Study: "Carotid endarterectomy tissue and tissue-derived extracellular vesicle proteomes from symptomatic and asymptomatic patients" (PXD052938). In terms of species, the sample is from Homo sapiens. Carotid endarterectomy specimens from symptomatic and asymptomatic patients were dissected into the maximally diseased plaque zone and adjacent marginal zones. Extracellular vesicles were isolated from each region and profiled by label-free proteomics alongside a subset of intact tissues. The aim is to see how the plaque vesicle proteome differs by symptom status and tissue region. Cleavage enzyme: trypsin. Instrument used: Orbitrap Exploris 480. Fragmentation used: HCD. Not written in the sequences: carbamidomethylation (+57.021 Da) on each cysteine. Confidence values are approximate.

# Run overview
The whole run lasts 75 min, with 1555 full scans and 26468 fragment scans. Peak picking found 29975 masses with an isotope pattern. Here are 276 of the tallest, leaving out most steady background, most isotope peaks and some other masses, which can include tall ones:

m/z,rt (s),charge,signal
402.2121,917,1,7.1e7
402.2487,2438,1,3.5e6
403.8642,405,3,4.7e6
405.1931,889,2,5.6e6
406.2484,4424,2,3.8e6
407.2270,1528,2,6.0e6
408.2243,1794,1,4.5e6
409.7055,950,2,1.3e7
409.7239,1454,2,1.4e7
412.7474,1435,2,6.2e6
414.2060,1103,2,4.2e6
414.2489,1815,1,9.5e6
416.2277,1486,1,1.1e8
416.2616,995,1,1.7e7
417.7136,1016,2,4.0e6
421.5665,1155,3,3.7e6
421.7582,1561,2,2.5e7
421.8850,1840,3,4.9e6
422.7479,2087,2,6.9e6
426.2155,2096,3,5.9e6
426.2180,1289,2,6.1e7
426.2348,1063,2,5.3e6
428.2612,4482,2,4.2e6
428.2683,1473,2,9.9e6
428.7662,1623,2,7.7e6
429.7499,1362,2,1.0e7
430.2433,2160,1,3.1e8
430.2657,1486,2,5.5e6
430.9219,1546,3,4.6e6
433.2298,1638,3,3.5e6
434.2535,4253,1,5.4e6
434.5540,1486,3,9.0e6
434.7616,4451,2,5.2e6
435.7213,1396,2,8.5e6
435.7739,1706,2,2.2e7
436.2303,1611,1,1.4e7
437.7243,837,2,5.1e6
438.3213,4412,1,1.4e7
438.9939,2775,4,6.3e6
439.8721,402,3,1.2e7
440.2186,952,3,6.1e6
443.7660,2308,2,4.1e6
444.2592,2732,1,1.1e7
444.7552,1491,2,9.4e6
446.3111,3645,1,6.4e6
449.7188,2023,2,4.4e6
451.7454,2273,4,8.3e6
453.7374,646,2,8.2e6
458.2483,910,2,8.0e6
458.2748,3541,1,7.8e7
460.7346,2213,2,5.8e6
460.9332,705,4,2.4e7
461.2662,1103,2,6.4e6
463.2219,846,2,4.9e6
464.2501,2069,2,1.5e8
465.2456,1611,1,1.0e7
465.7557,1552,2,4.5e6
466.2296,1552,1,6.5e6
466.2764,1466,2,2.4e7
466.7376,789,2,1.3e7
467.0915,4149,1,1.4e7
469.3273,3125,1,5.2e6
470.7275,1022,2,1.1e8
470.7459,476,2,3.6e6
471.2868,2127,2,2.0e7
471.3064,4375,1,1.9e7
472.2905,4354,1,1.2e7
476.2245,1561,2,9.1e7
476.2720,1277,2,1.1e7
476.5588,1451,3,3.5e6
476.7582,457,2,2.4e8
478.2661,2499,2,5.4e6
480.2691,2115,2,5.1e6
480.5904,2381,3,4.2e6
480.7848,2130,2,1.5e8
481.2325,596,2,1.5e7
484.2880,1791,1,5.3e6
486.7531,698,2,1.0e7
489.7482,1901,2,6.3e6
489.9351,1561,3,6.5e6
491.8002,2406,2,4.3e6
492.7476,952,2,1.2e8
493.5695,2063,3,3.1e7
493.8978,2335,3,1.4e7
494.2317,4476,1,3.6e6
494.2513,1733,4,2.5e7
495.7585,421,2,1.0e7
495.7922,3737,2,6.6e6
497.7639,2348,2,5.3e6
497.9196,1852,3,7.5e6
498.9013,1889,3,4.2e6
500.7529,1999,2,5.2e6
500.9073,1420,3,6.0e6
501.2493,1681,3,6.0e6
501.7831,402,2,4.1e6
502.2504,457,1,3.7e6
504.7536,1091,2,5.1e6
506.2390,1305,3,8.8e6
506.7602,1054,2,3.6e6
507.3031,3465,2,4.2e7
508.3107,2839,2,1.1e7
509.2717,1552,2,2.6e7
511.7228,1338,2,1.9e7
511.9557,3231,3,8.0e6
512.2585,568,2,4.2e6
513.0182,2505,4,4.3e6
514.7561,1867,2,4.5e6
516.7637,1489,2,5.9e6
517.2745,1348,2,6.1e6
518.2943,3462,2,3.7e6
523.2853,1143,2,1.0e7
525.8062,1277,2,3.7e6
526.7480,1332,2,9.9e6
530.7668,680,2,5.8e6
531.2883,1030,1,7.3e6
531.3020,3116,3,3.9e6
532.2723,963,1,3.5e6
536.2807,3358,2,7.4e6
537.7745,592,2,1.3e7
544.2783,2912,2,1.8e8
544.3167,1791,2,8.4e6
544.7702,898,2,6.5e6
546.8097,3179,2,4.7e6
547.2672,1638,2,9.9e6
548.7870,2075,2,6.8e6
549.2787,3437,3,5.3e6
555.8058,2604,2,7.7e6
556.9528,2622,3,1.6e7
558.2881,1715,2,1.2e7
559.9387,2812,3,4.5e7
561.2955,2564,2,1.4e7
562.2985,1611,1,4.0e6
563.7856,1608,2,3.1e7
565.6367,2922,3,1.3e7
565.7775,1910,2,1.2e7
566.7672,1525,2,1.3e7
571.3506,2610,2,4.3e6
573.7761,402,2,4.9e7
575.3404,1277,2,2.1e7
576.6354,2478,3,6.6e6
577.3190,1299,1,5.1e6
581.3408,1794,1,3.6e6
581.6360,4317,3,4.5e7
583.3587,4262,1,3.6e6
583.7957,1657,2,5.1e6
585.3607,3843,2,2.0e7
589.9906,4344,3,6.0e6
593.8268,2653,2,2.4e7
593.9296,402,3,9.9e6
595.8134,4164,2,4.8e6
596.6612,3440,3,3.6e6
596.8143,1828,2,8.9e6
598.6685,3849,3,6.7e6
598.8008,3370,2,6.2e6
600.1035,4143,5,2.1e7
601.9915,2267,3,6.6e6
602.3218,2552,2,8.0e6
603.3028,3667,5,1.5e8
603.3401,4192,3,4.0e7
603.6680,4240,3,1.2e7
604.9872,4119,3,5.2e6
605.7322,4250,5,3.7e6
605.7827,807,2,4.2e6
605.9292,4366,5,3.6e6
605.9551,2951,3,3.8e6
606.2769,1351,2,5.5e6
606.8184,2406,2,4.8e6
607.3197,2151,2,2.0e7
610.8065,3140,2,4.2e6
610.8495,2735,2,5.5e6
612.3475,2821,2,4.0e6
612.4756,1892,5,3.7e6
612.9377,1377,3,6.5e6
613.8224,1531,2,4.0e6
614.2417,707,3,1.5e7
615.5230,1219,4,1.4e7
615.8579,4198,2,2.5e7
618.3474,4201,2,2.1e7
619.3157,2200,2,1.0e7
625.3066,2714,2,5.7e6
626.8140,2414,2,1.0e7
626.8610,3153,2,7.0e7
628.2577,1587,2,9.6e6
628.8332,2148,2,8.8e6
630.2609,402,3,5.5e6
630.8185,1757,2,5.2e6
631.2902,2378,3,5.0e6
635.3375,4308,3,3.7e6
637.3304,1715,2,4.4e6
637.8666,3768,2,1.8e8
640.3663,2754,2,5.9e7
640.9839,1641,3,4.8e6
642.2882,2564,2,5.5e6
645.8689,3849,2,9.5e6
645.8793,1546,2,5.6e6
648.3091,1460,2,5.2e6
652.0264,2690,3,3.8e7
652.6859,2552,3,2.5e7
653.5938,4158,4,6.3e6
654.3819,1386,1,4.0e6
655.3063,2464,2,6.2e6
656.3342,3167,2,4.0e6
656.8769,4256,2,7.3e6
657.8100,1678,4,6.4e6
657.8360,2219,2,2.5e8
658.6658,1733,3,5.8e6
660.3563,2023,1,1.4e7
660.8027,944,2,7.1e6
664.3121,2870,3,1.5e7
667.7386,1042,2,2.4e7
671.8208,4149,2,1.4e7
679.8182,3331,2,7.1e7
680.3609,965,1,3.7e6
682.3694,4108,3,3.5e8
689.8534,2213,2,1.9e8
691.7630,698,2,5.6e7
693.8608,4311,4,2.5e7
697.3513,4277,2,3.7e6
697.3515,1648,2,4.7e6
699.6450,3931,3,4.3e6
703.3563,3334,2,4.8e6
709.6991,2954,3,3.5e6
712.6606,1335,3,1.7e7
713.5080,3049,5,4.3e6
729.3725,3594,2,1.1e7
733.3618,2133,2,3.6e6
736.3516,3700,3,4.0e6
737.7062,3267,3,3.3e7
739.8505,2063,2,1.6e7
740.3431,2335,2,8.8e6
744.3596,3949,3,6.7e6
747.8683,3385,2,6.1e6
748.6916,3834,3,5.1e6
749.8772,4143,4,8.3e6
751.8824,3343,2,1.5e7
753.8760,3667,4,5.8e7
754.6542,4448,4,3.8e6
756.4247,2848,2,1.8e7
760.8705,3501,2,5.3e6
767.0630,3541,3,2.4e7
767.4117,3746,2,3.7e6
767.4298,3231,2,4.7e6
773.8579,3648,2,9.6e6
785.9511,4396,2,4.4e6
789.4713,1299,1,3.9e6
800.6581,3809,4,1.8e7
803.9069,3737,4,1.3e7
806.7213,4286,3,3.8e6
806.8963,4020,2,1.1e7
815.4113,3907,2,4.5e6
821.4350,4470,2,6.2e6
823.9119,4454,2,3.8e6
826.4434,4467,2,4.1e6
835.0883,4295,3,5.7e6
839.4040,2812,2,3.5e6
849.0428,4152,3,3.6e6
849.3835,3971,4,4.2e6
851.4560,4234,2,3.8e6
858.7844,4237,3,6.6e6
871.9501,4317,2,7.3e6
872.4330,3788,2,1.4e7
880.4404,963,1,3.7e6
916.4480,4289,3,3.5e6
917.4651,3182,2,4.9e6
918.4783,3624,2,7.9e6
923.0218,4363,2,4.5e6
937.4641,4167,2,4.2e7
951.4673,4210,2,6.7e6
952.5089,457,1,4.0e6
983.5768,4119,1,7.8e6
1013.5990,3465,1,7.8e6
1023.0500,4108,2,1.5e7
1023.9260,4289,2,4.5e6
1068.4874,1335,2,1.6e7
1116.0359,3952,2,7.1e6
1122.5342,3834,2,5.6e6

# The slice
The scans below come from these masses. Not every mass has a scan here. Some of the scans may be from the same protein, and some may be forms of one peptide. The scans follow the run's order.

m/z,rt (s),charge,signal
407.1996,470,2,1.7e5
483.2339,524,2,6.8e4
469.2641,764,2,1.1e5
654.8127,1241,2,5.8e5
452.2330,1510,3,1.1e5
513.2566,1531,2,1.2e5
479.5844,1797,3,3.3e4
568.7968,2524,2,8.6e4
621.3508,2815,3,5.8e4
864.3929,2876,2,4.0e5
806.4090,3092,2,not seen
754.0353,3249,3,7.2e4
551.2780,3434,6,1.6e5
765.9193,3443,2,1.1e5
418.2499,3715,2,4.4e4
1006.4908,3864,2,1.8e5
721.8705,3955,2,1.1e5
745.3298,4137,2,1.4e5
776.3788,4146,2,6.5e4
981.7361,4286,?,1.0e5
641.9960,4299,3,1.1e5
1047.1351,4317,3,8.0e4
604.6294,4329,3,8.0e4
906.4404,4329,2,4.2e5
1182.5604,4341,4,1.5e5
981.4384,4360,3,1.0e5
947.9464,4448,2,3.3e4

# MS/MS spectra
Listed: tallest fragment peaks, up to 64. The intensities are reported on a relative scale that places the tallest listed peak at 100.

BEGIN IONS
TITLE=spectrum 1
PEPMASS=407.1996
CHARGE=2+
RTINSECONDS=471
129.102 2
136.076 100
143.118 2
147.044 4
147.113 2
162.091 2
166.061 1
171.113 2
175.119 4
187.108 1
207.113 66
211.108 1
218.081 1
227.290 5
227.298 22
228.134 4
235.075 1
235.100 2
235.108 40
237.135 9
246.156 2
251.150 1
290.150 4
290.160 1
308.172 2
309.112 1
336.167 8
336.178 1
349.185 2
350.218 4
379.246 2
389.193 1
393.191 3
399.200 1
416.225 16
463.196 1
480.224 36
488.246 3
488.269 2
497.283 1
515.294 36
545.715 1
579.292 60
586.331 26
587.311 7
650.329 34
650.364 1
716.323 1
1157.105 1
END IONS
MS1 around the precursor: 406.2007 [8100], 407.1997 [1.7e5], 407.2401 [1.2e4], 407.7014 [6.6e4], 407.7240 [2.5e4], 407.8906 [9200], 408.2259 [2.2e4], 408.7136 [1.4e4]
Call: YAVSM(ox)AR
Estimated probability: 99%
Protein: Plastin-3 (PLS3, P13797)
Ion assignments:
y1 +R	175.119
y2 +A	246.156
y3 +M(ox)	393.191
y4 +S	480.224
y5 +V	579.292
y5^2	290.150
y6 +A	650.329
b2 +YA	235.108
y4-CH4SO	416.225
y4-NH3	463.196
y5-CH4SO	515.294
y6-CH4SO	586.331
a2	207.113
internal AV-CO	143.118
internal AV	171.113
internal VS	187.108
internal SM(ox)	235.075
Imm-Y	136.076

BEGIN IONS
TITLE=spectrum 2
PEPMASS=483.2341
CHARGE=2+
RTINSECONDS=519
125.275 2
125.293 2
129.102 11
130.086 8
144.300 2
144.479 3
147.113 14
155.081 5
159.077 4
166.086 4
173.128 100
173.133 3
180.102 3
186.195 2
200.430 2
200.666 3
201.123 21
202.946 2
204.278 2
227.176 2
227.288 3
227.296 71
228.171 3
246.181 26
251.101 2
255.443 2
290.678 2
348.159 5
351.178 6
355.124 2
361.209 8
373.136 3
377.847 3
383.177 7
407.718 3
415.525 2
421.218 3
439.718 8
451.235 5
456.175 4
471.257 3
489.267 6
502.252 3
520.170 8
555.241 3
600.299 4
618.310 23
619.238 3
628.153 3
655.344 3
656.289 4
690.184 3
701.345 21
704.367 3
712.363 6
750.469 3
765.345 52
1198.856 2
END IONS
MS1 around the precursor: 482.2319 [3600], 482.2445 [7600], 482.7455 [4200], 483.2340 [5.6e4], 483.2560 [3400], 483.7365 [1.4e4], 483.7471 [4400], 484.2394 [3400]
Call: SLM(ox)EQDVK
Estimated probability: 99%
Protein: Fermitin family homolog 2 (FERMT2, Q96AC1)
Ion assignments:
y1 +K	147.113
y2 +V	246.181
y3 +D	361.209
y4 +Q	489.267
y5 +E	618.310
y6 +M(ox)	765.345
y6^2	383.177
y7^2 +L	439.718
b2 +SL	201.123
b3 +M(ox)	348.159
y1-H2O	129.102
y1-NH3	130.086
y2-H2O	228.171
y4-H2O	471.257
y5-H2O	600.299
y6-CH4SO	701.345
y6-CH4SO^2	351.178
y7-CH4SO^2	407.718
b6-CH4SO	656.289
a2	173.128
prec-CH4SO^2	451.235
internal EQD-H2O	355.124
internal EQD	373.136
internal M(ox)EQD	520.170

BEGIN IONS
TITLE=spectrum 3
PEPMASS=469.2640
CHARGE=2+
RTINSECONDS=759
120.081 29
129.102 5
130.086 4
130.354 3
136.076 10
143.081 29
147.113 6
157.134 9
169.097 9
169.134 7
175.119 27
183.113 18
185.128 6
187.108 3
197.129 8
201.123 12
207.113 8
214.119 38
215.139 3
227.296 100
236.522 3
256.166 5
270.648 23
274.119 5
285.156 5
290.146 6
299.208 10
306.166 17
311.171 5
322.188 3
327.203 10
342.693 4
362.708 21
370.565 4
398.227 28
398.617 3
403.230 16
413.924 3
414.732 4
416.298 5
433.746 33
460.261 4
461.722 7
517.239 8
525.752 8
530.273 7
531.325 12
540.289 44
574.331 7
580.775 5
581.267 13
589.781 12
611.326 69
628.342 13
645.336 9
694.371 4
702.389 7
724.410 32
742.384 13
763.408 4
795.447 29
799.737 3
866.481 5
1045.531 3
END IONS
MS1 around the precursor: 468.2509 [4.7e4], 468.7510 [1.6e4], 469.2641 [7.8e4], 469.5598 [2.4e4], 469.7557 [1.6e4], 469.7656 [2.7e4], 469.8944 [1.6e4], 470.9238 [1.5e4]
Call: AAALAHLDR
Estimated probability: 99%
Protein: Amine oxidase [copper-containing] 3 (AOC3, Q16853) (or a close relative)
Ion assignments:
y1 +R	175.119
y2 +D	290.146
y3 +L	403.230
y4 +H	540.289
y4^2	270.648
y5 +A	611.326
y5^2	306.166
y6 +L	724.410
y6^2	362.708
y7 +A	795.447
y7^2	398.227
y8 +A	866.481
y8^2	433.746
b2 +AA	143.081
b3 +A	214.119
b4 +L	327.203
b8	763.408
a4	299.208
prec-H2O^2	460.261
internal AL-CO	157.134
internal AL	185.128
internal AAL	256.166
internal LAH	322.188

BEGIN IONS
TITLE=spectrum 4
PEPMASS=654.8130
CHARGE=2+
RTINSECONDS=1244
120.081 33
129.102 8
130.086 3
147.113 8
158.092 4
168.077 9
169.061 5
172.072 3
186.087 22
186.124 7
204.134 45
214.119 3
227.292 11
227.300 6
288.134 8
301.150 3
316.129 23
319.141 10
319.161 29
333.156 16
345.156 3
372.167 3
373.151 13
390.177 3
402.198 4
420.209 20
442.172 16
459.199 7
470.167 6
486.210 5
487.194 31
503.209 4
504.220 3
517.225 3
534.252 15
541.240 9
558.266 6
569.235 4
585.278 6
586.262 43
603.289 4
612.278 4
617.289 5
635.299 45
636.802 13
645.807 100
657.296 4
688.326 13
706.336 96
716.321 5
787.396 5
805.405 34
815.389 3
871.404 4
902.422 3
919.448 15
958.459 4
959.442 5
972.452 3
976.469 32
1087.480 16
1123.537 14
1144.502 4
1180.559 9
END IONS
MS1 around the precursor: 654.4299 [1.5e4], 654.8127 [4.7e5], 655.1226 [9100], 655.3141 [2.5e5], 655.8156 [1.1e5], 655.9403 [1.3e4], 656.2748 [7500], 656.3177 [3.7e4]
Call: QGFGNVATNTDGK
Estimated probability: 99%
Protein: Fibrinogen beta chain (FGB, P02675)
Ion assignments:
y1 +K	147.113
y2 +G	204.134
y3 +D	319.161
y4 +T	420.209
y5 +N	534.252
y6 +T	635.299
y7 +A	706.336
y8 +V	805.405
y9 +N	919.448
y10 +G	976.469
y11 +F	1123.537
y12 +G	1180.559
b2 +QG	186.087
b3 +F	333.156
b4 +G	390.177
b5 +N	504.220
b6 +V	603.289
y1-H2O	129.102
y1-NH3	130.086
y2-H2O	186.124
y3-H2O	301.150
y4-H2O	402.198
y5-NH3	517.225
y6-H2O	617.289
y7-H2O	688.326
y7-NH3^2	345.156
y8-H2O	787.396
y9-NH3	902.422
y10-H2O	958.459
y10-NH3	959.442
b2-H2O	168.077
b2-NH3	169.061
b3-NH3	316.129
b4-H2O	372.167
b4-NH3	373.151
b5-H2O	486.210
b5-NH3	487.194
b6-H2O	585.278
b6-NH3	586.262
b7-NH3	657.296
b9-H2O	871.404
b10-H2O	972.452
b11-H2O	1087.480
b12-H2O	1144.502
a2	158.092
prec-H2O^2	645.807
internal GN	172.072
internal NV	214.119
internal FGN	319.141
Imm-F	120.081

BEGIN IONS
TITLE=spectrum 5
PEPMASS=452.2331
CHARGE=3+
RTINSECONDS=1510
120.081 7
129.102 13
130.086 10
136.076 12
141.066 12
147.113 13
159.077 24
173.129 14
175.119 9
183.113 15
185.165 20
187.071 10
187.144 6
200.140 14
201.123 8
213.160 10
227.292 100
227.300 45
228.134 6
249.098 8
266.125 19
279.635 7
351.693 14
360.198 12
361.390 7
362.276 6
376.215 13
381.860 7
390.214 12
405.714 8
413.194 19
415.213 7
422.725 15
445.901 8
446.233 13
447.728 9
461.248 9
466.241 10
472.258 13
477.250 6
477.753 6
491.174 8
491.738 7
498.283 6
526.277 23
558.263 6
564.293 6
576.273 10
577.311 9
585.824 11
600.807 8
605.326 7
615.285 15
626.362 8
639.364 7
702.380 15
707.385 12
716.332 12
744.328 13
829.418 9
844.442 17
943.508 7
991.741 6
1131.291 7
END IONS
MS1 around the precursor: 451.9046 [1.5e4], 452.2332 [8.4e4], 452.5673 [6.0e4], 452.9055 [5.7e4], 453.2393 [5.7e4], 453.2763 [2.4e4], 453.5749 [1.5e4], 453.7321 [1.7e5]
Call: HQFLLTGD(-h2o)TQGR
Estimated probability: 70%
Next best: HQFLLT(-h2o)GDTQGR (confidence 10%); another sequence or form (confidence 20%)
Protein: Alpha-1B-glycoprotein (A1BG, P04217), if the peptide is right
Ion assignments under the best match:
y1 +R	175.119
y3 +QG	360.198
y4 +T	461.248
y5 +D(-h2o)	558.263
y5^2	279.635
y6 +G	615.285
y7 +T	716.332
y8 +L	829.418
y8^2	415.213
b2 +HQ	266.125
b3 +F	413.194
b4 +L	526.277
b5 +L	639.364
b8^2 +TGD(-h2o)	447.728
y11-NH3^2	600.807
b2-NH3	249.098
b7-H2O^2	390.214
a4	498.283
prec-H2O^3	446.233
Imm-F	120.081

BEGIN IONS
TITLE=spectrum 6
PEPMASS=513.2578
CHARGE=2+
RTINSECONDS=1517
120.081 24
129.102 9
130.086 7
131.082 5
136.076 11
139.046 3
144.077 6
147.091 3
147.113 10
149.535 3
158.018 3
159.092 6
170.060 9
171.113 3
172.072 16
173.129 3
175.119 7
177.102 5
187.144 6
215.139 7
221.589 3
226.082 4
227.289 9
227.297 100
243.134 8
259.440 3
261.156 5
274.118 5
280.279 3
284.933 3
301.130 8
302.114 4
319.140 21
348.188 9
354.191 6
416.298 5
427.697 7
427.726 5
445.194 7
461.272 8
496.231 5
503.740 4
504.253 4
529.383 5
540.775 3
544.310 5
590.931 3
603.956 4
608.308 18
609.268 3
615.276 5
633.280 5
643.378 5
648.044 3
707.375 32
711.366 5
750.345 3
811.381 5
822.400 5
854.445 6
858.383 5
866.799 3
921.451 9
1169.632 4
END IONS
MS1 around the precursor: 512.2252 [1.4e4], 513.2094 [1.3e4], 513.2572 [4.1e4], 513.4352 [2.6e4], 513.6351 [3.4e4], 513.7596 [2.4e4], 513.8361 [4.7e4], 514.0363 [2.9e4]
Call: NGFVM(ox)LSNK
Estimated probability: 99%
Protein: Vitamin K-dependent protein S (PROS1, P07225)
Ion assignments:
y1 +K	147.113
y2 +N	261.156
y3 +S	348.188
y4 +L	461.272
y5 +M(ox)	608.308
y6 +V	707.375
y6^2	354.191
y7 +F	854.445
y7^2	427.726
b2 +NG	172.072
b3 +F	319.140
y1-H2O	129.102
y1-NH3	130.086
y5-CH4SO	544.310
y6-CH4SO	643.378
b3-H2O	301.130
b3-NH3	302.114
a2	144.077
prec-H2O^2	504.253
Imm-F	120.081

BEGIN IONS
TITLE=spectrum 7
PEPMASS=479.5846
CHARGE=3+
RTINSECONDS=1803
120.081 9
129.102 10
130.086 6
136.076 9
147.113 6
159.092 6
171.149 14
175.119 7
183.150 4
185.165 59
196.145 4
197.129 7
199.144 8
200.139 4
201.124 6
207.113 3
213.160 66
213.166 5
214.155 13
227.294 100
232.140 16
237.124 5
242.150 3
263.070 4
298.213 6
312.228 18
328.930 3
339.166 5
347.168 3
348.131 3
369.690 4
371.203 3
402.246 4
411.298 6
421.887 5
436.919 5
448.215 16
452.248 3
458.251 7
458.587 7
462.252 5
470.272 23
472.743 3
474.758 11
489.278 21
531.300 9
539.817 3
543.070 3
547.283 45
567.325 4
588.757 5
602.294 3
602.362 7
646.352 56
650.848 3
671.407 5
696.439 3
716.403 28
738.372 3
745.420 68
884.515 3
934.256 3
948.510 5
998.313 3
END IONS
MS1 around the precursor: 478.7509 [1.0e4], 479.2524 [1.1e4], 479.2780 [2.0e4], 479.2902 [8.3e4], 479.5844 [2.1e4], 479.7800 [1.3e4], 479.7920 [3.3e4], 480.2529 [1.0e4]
Call: M(ox)DLLPLHM(ox)GLHK
Estimated probability: 25%
Next best: M(ox)DLLPLHMGLH(ox)K (confidence 15%); another sequence or form (confidence 60%)
Protein: Protein-glutamine gamma-glutamyltransferase 2 (TGM2, P21980), if the peptide is right
Ion assignments under the best match:
y1 +K	147.113
y6	738.372
y6^2	369.690
y8 +PL	948.510
y8^2	474.758
y9^2 +L	531.300
b2 +M(ox)D	263.070
y1-H2O	129.102
y1-NH3	130.086
y8-CH4SO	884.515
prec-CH4SO^3	458.251
prec-CH4SO^3+i	458.587

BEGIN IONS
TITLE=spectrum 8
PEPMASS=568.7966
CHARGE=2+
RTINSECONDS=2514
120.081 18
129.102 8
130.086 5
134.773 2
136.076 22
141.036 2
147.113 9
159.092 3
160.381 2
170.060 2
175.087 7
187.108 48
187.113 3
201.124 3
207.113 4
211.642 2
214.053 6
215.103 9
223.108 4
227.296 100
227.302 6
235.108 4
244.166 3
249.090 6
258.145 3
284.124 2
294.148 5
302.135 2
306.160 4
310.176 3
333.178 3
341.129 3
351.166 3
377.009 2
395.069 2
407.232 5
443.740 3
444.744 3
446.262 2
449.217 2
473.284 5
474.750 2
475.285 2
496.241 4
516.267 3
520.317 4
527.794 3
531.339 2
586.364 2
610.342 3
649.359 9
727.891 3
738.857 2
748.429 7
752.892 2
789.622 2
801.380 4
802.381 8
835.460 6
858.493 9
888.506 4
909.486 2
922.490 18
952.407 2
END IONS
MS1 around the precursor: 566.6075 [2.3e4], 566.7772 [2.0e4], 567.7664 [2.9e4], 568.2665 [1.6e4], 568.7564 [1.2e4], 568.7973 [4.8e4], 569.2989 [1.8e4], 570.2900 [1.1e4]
Call: DVSSVELLM(ox)K
Estimated probability: 99%
Protein: Spectrin beta chain, erythrocytic (SPTB, P11277)
Ion assignments:
y1 +K	147.113
y2 +M(ox)	294.148
y3 +L	407.232
y4 +L	520.317
y5 +E	649.359
y6 +V	748.429
y7 +S	835.460
y8 +S	922.490
b2 +DV	215.103
b3 +S	302.135
y1-H2O	129.102
y1-NH3	130.086
y8-CH4SO	858.493
b3-H2O	284.124
a2	187.108

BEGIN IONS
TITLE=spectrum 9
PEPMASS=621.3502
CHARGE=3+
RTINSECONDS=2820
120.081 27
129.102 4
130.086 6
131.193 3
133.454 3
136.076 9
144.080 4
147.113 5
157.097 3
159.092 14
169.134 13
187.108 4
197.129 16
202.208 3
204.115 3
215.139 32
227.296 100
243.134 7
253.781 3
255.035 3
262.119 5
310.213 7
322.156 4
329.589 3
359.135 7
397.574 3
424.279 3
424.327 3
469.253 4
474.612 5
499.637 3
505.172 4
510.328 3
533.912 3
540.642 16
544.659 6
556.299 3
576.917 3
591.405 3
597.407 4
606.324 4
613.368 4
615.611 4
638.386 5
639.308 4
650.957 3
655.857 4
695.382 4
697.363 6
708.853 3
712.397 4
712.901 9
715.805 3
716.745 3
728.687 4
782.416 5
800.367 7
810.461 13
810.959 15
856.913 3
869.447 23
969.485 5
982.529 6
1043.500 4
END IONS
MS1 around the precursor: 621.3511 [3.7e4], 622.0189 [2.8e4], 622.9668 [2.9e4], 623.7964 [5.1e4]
Call: EIPVLVTQISSTNHPVK
Estimated probability: 99%
Protein: Plexin domain-containing protein 2 (PLXDC2, Q6UX71)
Ion assignments:
y1 +K	147.113
y6	695.382
y7 +S	782.416
y8 +S	869.447
y9 +I	982.529
y11^2 +TQ	606.324
y12^2 +V	655.857
y13^2 +L	712.397
y15^2 +PV	810.461
y15^3	540.642
b2 +EI	243.134
y1-H2O	129.102
y1-NH3	130.086
a2	215.139
internal IPV	310.213
internal PVLVT	510.328
internal PVLVTQ	638.386
y15^2+i	810.959

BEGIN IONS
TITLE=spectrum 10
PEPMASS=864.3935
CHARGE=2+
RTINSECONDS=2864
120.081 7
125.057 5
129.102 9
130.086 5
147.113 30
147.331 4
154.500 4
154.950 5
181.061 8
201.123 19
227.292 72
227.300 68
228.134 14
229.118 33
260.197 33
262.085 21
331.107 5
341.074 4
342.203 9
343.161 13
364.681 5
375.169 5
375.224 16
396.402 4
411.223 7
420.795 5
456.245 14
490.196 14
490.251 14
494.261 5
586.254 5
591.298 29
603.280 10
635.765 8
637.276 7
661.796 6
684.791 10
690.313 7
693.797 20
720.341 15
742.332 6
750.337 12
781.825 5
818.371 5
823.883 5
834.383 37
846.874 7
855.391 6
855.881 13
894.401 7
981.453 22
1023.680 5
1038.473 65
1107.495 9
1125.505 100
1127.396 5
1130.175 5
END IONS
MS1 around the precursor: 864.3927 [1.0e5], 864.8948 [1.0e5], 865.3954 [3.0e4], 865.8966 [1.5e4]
Call: IDINM(ox)SGFNETDDLK
Estimated probability: 99%
Protein: Plastin-3 (PLS3, P13797)
Ion assignments:
y1 +K	147.113
y2 +L	260.197
y3 +D	375.224
y4 +D	490.251
y5 +T	591.298
y6 +E	720.341
y7 +N	834.383
y8 +F	981.453
y9 +G	1038.473
y10 +S	1125.505
y12^2 +NM(ox)	693.797
y13^2 +I	750.337
b2 +ID	229.118
b3 +I	342.203
b4 +N	456.245
b5 +M(ox)	603.280
b6 +S	690.313
b8 +GF	894.401
y1-H2O	129.102
y1-NH3	130.086
y10-H2O	1107.495
y12-CH4SO^2	661.796
y12-H2O^2	684.791
b5-NH3	586.254
a2	201.123
prec-H2O^2	855.391
prec-NH3^2	855.881
internal IN	228.134
internal NM(ox)	262.085
internal DIN	343.161
internal INM(ox)	375.169
internal DINM(ox)	490.196
Imm-F	120.081

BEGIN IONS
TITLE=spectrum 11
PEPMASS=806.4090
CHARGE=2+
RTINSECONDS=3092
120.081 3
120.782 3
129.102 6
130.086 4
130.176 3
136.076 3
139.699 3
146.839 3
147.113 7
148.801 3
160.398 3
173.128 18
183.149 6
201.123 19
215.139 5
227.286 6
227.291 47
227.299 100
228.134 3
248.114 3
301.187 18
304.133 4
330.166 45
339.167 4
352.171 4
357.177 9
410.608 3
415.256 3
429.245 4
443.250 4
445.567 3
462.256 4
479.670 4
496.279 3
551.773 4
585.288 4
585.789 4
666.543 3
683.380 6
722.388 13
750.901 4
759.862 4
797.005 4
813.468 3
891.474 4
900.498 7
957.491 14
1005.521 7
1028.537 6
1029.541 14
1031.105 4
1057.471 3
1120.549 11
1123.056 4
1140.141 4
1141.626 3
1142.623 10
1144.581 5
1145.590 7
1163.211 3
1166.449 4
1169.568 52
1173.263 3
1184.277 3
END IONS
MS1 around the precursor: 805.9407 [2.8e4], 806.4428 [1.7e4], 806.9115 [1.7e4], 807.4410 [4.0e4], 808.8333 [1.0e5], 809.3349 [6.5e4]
Call: TVEIPDPVEAGEEVK
Estimated probability: 90%
Protein: Protein-glutamine gamma-glutamyltransferase 2 (TGM2, P21980)
Ion assignments:
y1 +K	147.113
y9	957.491
y11 +PD	1169.568
y11^2	585.288
b2 +TV	201.123
b3 +E	330.166
b4 +I	443.250
y1-H2O	129.102
y1-NH3	130.086
a2	173.128
a4	415.256
internal VEAG	357.177
y11^2+i	585.789

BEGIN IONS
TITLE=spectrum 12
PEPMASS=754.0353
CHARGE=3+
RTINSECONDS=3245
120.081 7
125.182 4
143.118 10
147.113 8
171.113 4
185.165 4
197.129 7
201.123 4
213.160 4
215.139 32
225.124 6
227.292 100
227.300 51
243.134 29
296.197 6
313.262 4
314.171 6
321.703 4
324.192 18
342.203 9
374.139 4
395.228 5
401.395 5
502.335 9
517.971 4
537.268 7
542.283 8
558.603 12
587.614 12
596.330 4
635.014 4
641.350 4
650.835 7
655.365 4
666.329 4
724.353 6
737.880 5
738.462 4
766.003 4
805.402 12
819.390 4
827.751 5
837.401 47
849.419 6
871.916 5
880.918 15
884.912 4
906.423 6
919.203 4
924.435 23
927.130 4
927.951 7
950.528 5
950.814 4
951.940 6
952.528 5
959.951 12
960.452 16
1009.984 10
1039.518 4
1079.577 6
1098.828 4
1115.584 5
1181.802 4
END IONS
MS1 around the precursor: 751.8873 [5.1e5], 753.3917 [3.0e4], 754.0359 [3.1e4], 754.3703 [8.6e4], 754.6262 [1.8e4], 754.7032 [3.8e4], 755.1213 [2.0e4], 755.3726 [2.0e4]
Call: ELVASSPEM(ox)GQDFDHVTLLR
Estimated probability: 99%
Protein: Spectrin beta chain, erythrocytic (SPTB, P11277)
Ion assignments:
y4	502.335
y6 +HV	738.462
y9 +DFD	1115.584
y11^2 +GQ	650.835
y12^2 +M(ox)	724.353
y14^2 +PE	837.401
y15^2 +S	880.918
y16^2 +S	924.435
y17^2 +A	959.951
b2 +EL	243.134
b3 +V	342.203
y14-CH4SO^2	805.402
y15-H2O^2	871.916
y17-CH4SO^2	927.951
b2-H2O	225.124
b3-H2O	324.192
b4-H2O	395.228
a2	215.139
internal PEM(ox)	374.139
Imm-F	120.081
y17^2+i	960.452

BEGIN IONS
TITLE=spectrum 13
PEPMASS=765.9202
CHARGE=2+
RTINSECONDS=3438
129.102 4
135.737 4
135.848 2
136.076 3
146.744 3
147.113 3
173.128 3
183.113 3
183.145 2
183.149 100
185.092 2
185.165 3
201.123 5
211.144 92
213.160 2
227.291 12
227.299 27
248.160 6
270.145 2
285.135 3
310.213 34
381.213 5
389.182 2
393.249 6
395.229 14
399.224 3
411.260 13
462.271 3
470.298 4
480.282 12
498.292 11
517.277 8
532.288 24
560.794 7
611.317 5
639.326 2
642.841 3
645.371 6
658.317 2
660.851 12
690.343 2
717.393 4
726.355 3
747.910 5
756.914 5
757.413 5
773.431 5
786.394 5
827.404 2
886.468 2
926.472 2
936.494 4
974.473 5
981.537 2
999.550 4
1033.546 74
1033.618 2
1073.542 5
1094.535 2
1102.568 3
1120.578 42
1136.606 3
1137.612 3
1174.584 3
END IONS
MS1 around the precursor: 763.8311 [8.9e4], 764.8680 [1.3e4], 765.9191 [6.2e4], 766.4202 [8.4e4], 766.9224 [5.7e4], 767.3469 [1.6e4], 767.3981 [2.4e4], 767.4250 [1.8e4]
Call: PIVTSPYQIHFTK
Estimated probability: 99%
Protein: Complement C3 (C3, P01024)
Ion assignments:
y1 +K	147.113
y2 +T	248.160
y3 +F	395.229
y4 +H	532.288
y5 +I	645.371
y6 +Q	773.431
y7 +Y	936.494
y8 +P	1033.546
y8^2	517.277
y9 +S	1120.578
y9^2	560.794
y10^2 +T	611.317
y11^2 +V	660.851
y12^2 +I	717.393
b2 +PI	211.144
b3 +V	310.213
b4 +T	411.260
b5 +S	498.292
b8 +PYQ	886.468
b9 +I	999.550
b10 +H	1136.606
y1-H2O	129.102
y9-H2O	1102.568
b4-H2O	393.249
b5-H2O	480.282
b9-H2O	981.537
a2	183.149
a5	470.298
prec-H2O^2	756.914
prec-NH3^2	757.413
internal VT-CO	173.128
internal VT-H2O	183.113
internal SP	185.092
internal IV-CO	185.165
internal VT	201.123
internal IV	213.160
internal HF	285.135
internal PYQ	389.182
internal PYQIH	639.326
internal PYQIHF	786.394
Imm-Y	136.076
b10+i	1137.612

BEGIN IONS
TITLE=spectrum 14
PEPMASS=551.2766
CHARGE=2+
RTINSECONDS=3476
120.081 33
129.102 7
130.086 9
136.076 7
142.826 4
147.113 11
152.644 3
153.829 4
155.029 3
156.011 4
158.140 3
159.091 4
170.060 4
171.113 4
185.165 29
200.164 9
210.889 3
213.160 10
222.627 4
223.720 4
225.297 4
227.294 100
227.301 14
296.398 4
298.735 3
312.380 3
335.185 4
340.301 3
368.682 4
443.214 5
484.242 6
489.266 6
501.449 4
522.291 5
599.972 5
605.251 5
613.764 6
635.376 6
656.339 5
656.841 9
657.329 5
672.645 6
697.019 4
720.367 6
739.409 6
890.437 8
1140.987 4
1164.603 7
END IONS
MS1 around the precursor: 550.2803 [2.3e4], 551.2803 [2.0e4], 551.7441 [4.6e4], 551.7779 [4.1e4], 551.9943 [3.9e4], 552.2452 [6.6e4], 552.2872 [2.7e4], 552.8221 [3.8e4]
Call: unassigned

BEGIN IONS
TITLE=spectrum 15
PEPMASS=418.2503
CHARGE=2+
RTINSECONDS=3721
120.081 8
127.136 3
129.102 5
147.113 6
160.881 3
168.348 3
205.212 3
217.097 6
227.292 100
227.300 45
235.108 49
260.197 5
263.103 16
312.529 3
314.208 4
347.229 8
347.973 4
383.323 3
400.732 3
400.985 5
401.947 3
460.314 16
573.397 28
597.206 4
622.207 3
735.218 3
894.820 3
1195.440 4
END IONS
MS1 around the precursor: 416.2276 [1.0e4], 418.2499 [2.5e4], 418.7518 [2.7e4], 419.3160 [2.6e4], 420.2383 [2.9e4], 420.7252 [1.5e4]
Call: DFLLSLK
Estimated probability: 99%
Protein: Kinectin (KTN1, Q86UP2)
Ion assignments:
y1 +K	147.113
y2 +L	260.197
y3 +S	347.229
y4 +L	460.314
y5 +L	573.397
b2 +DF	263.103
y1-H2O	129.102
a2	235.108
internal LLS	314.208
Imm-F	120.081

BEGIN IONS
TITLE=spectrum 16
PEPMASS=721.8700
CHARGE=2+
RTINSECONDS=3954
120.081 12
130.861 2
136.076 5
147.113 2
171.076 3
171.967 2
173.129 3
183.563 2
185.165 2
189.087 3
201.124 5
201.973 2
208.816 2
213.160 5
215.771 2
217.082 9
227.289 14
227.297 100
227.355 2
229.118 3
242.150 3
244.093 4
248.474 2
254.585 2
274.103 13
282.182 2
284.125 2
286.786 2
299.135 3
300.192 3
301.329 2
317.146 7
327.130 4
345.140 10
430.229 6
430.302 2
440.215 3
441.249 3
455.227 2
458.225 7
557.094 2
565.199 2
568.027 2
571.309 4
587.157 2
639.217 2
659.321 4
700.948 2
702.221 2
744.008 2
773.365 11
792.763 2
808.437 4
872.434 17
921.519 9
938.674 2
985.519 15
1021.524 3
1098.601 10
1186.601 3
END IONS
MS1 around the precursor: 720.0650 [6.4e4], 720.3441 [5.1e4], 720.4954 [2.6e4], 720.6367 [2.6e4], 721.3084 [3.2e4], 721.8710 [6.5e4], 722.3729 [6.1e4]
Call: TDGALLVNAM(ox)FFK
Estimated probability: 99%
Protein: Serpin H1 (SERPINH1, P50454)
Ion assignments:
y1 +K	147.113
y3 +FF	441.249
y5 +AM(ox)	659.321
y6 +N	773.365
y7 +V	872.434
y8 +L	985.519
y9 +L	1098.601
b2 +TD	217.082
b3 +G	274.103
b4 +A	345.140
b5 +L	458.225
b6 +L	571.309
y7-CH4SO	808.437
y8-CH4SO	921.519
b4-H2O	327.130
b5-H2O	440.215
a2	189.087
a4	317.146
a5	430.229
internal GAL	242.150
internal DGA	244.093
Imm-F	120.081

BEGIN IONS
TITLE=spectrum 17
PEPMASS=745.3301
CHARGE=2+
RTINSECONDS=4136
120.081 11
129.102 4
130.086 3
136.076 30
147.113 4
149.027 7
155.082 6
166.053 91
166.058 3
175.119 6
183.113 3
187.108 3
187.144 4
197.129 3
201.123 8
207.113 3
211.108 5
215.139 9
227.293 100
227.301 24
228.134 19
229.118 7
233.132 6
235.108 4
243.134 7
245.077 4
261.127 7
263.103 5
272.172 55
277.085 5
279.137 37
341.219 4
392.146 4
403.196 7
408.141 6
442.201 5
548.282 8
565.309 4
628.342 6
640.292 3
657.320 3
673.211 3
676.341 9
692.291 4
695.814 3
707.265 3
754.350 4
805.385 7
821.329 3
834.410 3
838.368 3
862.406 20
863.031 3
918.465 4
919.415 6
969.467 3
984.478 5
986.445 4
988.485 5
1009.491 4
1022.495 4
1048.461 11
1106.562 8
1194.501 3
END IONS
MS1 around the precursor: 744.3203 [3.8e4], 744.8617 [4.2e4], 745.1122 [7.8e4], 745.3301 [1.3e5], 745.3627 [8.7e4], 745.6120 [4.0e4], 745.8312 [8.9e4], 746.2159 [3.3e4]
Call: VQLSNDFDEYIM(ox)
Estimated probability: 99%
Protein: Complement C3 (C3, P01024)
Ion assignments:
y1 +M(ox)	166.053
y2 +I	279.137
y3 +Y	442.201
b2 +VQ	228.134
b3 +L	341.219
b6 +SND	657.320
b8 +FD	919.415
b9 +E	1048.461
y2-CH4SO	215.139
y2-H2O	261.127
b2-NH3	211.108
b6-NH3	640.292
b10-NH3	1194.501
internal FDE	392.146
internal DEY	408.141
Imm-F	120.081
Imm-Y	136.076

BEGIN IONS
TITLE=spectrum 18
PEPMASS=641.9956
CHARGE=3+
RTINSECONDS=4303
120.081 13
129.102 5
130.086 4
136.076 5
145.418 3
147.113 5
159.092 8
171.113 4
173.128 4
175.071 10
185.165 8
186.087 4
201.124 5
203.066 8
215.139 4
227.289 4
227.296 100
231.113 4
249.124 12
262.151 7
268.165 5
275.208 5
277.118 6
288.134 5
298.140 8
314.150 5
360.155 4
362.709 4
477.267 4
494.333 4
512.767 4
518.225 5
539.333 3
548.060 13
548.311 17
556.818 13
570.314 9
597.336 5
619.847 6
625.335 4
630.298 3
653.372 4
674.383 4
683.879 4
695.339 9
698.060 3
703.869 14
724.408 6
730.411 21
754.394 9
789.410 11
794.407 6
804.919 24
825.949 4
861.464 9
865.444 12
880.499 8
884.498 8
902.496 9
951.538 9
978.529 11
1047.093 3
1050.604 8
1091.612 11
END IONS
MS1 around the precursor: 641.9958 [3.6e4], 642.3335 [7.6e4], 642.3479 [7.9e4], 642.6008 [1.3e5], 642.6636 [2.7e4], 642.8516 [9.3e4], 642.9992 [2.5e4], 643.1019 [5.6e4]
Call: DSITTWEILAVSMSDKK
Estimated probability: 99%
Protein: Complement C3 (C3, P01024)
Ion assignments:
y1 +K	147.113
y2 +K	275.208
y4 +SD	477.267
y6 +SM	695.339
y7 +V	794.407
y8 +A	865.444
y9 +L	978.529
y10 +I	1091.612
y12^2 +WE	703.869
y13^2 +T	754.394
y14^2 +T	804.919
y15^2 +I	861.464
b2 +DS	203.066
y1-H2O	129.102
y1-NH3	130.086
b3-H2O	298.140
a2	175.071
internal TTWE	518.225
Imm-W	159.092

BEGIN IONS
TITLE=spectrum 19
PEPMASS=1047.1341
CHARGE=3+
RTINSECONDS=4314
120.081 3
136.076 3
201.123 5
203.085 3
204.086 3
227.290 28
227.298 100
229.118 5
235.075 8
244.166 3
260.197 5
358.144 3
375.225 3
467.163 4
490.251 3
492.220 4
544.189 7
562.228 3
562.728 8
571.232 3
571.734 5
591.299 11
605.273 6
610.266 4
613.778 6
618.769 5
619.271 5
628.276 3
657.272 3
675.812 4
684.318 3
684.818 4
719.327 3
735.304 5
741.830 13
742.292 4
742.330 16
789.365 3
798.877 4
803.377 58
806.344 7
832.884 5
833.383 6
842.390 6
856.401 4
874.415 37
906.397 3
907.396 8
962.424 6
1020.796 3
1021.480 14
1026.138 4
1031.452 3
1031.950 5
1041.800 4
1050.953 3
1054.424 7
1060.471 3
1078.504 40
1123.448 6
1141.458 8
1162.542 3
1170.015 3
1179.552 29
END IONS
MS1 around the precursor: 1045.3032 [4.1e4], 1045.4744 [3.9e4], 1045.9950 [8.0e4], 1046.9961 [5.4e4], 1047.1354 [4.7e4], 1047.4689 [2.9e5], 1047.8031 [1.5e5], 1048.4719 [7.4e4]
Call: YRGDQDATM(ox)SILDISM(ox)MTGFAPDTDDLK
Estimated probability: 70%
Next best: YRGDQDATM(ox)SILDISMM(ox)TGFAPDTDDLK (confidence 30%)
Protein: Complement C3 (C3, P01024)
Ion assignments under the best match:
y2 +LK	260.197
y3 +D	375.225
y4 +D	490.251
y5 +T	591.299
y7 +PD	803.377
y8 +A	874.415
y9 +F	1021.480
y10 +G	1078.504
y11 +T	1179.552
b4	492.220
b6 +QD	735.304
b7 +A	806.344
b8 +T	907.396
b9 +M(ox)	1054.424
b10 +S	1141.458
b10^2	571.232
b12^2 +IL	684.318
b13^2 +D	741.830
b18^2	1031.452
y8-H2O	856.401
b10-H2O	1123.448
b10-H2O^2	562.228
b11-H2O^2	618.769
b14-H2O^2	789.365
b15-H2O^2	832.884
b16-H2O^2	906.397
b19-H2O^2	1050.953
internal SI	201.123
internal LD	229.118
internal M(ox)S	235.075
internal SM(ox)MT	467.163
internal PDTDD	544.189
internal PDTDDL	657.272
Imm-F	120.081
Imm-Y	136.076
b11-H2O^2+i	619.271
b12^2+i	684.818
b13^2+i	742.330
b15-H2O^2+i	833.383
b18^2+i	1031.950

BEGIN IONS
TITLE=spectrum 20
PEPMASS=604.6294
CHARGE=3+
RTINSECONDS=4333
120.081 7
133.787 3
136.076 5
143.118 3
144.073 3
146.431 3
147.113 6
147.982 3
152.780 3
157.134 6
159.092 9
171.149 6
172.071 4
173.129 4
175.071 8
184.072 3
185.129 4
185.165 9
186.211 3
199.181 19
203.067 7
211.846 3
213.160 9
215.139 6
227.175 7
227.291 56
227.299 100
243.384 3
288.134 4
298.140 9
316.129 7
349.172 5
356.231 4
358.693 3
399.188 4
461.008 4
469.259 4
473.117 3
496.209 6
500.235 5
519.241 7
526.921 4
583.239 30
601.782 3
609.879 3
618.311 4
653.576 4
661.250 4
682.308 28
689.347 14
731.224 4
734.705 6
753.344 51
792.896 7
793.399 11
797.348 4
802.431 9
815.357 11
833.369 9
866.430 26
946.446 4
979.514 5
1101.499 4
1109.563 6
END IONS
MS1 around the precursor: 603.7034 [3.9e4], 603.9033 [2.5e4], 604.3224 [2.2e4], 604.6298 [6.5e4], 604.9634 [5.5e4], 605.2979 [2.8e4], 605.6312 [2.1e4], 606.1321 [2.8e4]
Compared with scan 18, the neutral mass is about 112.10 Da lighter. The peaks in common include that scan's b2 and y1. Moved by the same mass: scan 18's y6 to 583.239 (y5 here), y7 to 682.308 (y6 here), y8 to 753.344 (y7 here), y9 to 866.430 (y8 here), y10 to 979.514 (y9 here).
Call: DSITTWEILAVSM(ox)SDK
Estimated probability: 99%
Protein: Complement C3 (C3, P01024)
Ion assignments:
y1 +K	147.113
y3 +SD	349.172
y4 +M(ox)	496.209
y5 +S	583.239
y6 +V	682.308
y7 +A	753.344
y8 +L	866.430
y9 +I	979.514
b2 +DS	203.067
b7	833.369
b8 +I	946.446
y5-CH4SO	519.241
y6-CH4SO	618.311
y8-CH4SO	802.431
y12-H2O^2	689.347
b3-H2O	298.140
b4-H2O	399.188
b5-H2O	500.235
b7-H2O	815.357
a2	175.071
Imm-W	159.092

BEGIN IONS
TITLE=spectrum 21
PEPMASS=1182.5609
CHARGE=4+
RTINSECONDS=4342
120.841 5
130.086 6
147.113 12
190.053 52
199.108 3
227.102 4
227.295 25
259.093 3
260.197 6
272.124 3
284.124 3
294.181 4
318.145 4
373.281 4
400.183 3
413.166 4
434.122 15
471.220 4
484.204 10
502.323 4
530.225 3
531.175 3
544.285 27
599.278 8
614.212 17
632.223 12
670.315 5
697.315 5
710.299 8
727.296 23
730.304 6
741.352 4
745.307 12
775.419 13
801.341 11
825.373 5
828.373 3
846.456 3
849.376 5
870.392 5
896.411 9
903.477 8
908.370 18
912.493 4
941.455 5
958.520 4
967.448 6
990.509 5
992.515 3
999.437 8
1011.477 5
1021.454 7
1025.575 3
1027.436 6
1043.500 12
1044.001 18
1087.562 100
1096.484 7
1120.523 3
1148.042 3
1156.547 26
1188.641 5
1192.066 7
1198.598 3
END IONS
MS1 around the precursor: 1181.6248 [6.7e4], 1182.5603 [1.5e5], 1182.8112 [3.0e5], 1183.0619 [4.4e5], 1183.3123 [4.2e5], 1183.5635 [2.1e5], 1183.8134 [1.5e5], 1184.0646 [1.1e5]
Call: unknown

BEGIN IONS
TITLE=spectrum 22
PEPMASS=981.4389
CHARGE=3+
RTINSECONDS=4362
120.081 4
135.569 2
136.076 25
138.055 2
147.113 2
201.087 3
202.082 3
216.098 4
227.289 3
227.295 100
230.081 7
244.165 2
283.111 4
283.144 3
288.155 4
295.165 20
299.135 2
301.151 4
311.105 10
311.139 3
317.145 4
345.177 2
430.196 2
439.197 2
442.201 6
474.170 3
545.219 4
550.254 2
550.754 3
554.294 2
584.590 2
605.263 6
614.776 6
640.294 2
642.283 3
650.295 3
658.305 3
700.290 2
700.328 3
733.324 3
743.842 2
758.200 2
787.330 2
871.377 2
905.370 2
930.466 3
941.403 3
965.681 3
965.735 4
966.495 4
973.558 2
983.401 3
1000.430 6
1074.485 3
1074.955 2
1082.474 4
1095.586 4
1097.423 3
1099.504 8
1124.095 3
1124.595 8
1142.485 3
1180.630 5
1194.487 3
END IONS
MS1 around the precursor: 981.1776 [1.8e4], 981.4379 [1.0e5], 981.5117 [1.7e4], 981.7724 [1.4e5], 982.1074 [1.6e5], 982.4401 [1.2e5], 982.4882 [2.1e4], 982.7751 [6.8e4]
Call: NSVDELNNNVEAVSQTSSSSFQYM(ox)YL
Estimated probability: 90%
Protein: Fibrinogen beta chain (FGB, P02675)
Ion assignments:
y2 +YL	295.165
y3 +M(ox)	442.201
y4 +Y	605.263
y5 +Q	733.324
b2 +NS	202.082
b3 +V	301.151
b5 +DE	545.219
b6 +L	658.305
b9 +NNN	1000.430
b10 +V	1099.504
b6-H2O	640.294
b9-NH3	983.401
b10-NH3	1082.474
internal SQT-H2O	299.135
internal SQT	317.145
internal FQY	439.197
internal YM(ox)Y	474.170
Imm-F	120.081
Imm-Y	136.076

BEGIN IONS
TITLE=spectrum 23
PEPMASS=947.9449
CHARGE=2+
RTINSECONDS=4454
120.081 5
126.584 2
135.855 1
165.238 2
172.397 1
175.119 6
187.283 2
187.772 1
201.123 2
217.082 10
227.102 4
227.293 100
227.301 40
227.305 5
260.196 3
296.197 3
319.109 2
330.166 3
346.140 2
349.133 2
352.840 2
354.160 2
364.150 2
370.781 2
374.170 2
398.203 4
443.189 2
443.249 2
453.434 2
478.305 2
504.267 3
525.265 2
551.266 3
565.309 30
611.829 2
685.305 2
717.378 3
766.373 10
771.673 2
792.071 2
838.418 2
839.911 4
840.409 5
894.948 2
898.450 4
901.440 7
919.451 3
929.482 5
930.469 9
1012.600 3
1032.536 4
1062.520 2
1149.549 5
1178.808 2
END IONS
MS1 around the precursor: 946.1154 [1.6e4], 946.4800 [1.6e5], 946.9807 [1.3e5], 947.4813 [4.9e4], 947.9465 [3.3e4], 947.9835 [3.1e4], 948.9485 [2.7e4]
Call: SEFPESWLW(ox)NVEDLK
Estimated probability: 90%
Protein: Complement C3 (C3, P01024)
Ion assignments:
y2 +LK	260.196
y4 +ED	504.267
y6 +NV	717.378
y7 +W(ox)	919.451
y8 +L	1032.536
y12^2	766.373
y13^2 +F	839.911
b2 +SE	217.082
b3 +F	364.150
y7-H2O	901.440
b3-H2O	346.140
b4-H2O	443.189
Imm-F	120.081
y13^2+i	840.409

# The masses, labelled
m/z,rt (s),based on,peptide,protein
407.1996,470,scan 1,YAVSM(ox)AR,PLS3
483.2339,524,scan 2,SLM(ox)EQDVK,FERMT2
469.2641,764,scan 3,AAALAHLDR,AOC3 (or a close relative)
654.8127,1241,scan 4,QGFGNVATNTDGK,FGB
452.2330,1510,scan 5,HQFLLTGD(-h2o)TQGR (uncertain),"A1BG, if the peptide is right"
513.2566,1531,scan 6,NGFVM(ox)LSNK,PROS1
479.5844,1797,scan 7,M(ox)DLLPLHM(ox)GLHK (only a guess),"TGM2, if the peptide is right"
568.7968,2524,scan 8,DVSSVELLM(ox)K,SPTB
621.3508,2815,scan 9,EIPVLVTQISSTNHPVK,PLXDC2
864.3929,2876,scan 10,IDINM(ox)SGFNETDDLK,PLS3
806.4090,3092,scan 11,TVEIPDPVEAGEEVK,TGM2
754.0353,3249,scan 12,ELVASSPEM(ox)GQDFDHVTLLR,SPTB
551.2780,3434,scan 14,unknown,-
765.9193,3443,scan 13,PIVTSPYQIHFTK,C3
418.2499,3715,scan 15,DFLLSLK,KTN1
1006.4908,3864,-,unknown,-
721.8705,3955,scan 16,TDGALLVNAM(ox)FFK,SERPINH1
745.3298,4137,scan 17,VQLSNDFDEYIM(ox),C3
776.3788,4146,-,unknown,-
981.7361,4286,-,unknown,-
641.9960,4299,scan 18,DSITTWEILAVSMSDKK,C3
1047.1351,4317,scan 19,YRGDQDATM(ox)SILDISM(ox)MTGFAPDTDDLK (site uncertain),C3
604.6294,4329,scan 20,DSITTWEILAVSM(ox)SDK,C3
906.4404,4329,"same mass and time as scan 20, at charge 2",DSITTWEILAVSM(ox)SDK,C3
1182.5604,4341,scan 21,unknown,-
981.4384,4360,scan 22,NSVDELNNNVEAVSQTSSSSFQYM(ox)YL,FGB
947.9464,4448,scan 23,SEFPESWLW(ox)NVEDLK,C3

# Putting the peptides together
- Scans 1 and 10: 2 peptides of Plastin-3 (PLS3, P13797). These scans cover residues 321-335 and 588-594 of its 630 residues.
- Scans 4 and 22: 2 peptides of Fibrinogen beta chain (FGB, P02675). These scans cover residues 125-150 and 301-313 of its 491 residues.
- Scans 8 and 12: 2 peptides of Spectrin beta chain, erythrocytic (SPTB, P11277). These scans cover residues 1710-1729 and 1934-1943 of its 2137 residues.
- Scans 13, 17, 18, 19, 20 and 23: 6 peptides of Complement C3 (C3, P01024). These scans cover residues 347-359, 765-779, 797-813, 1392-1419 and 1552-1563 of its 1663 residues.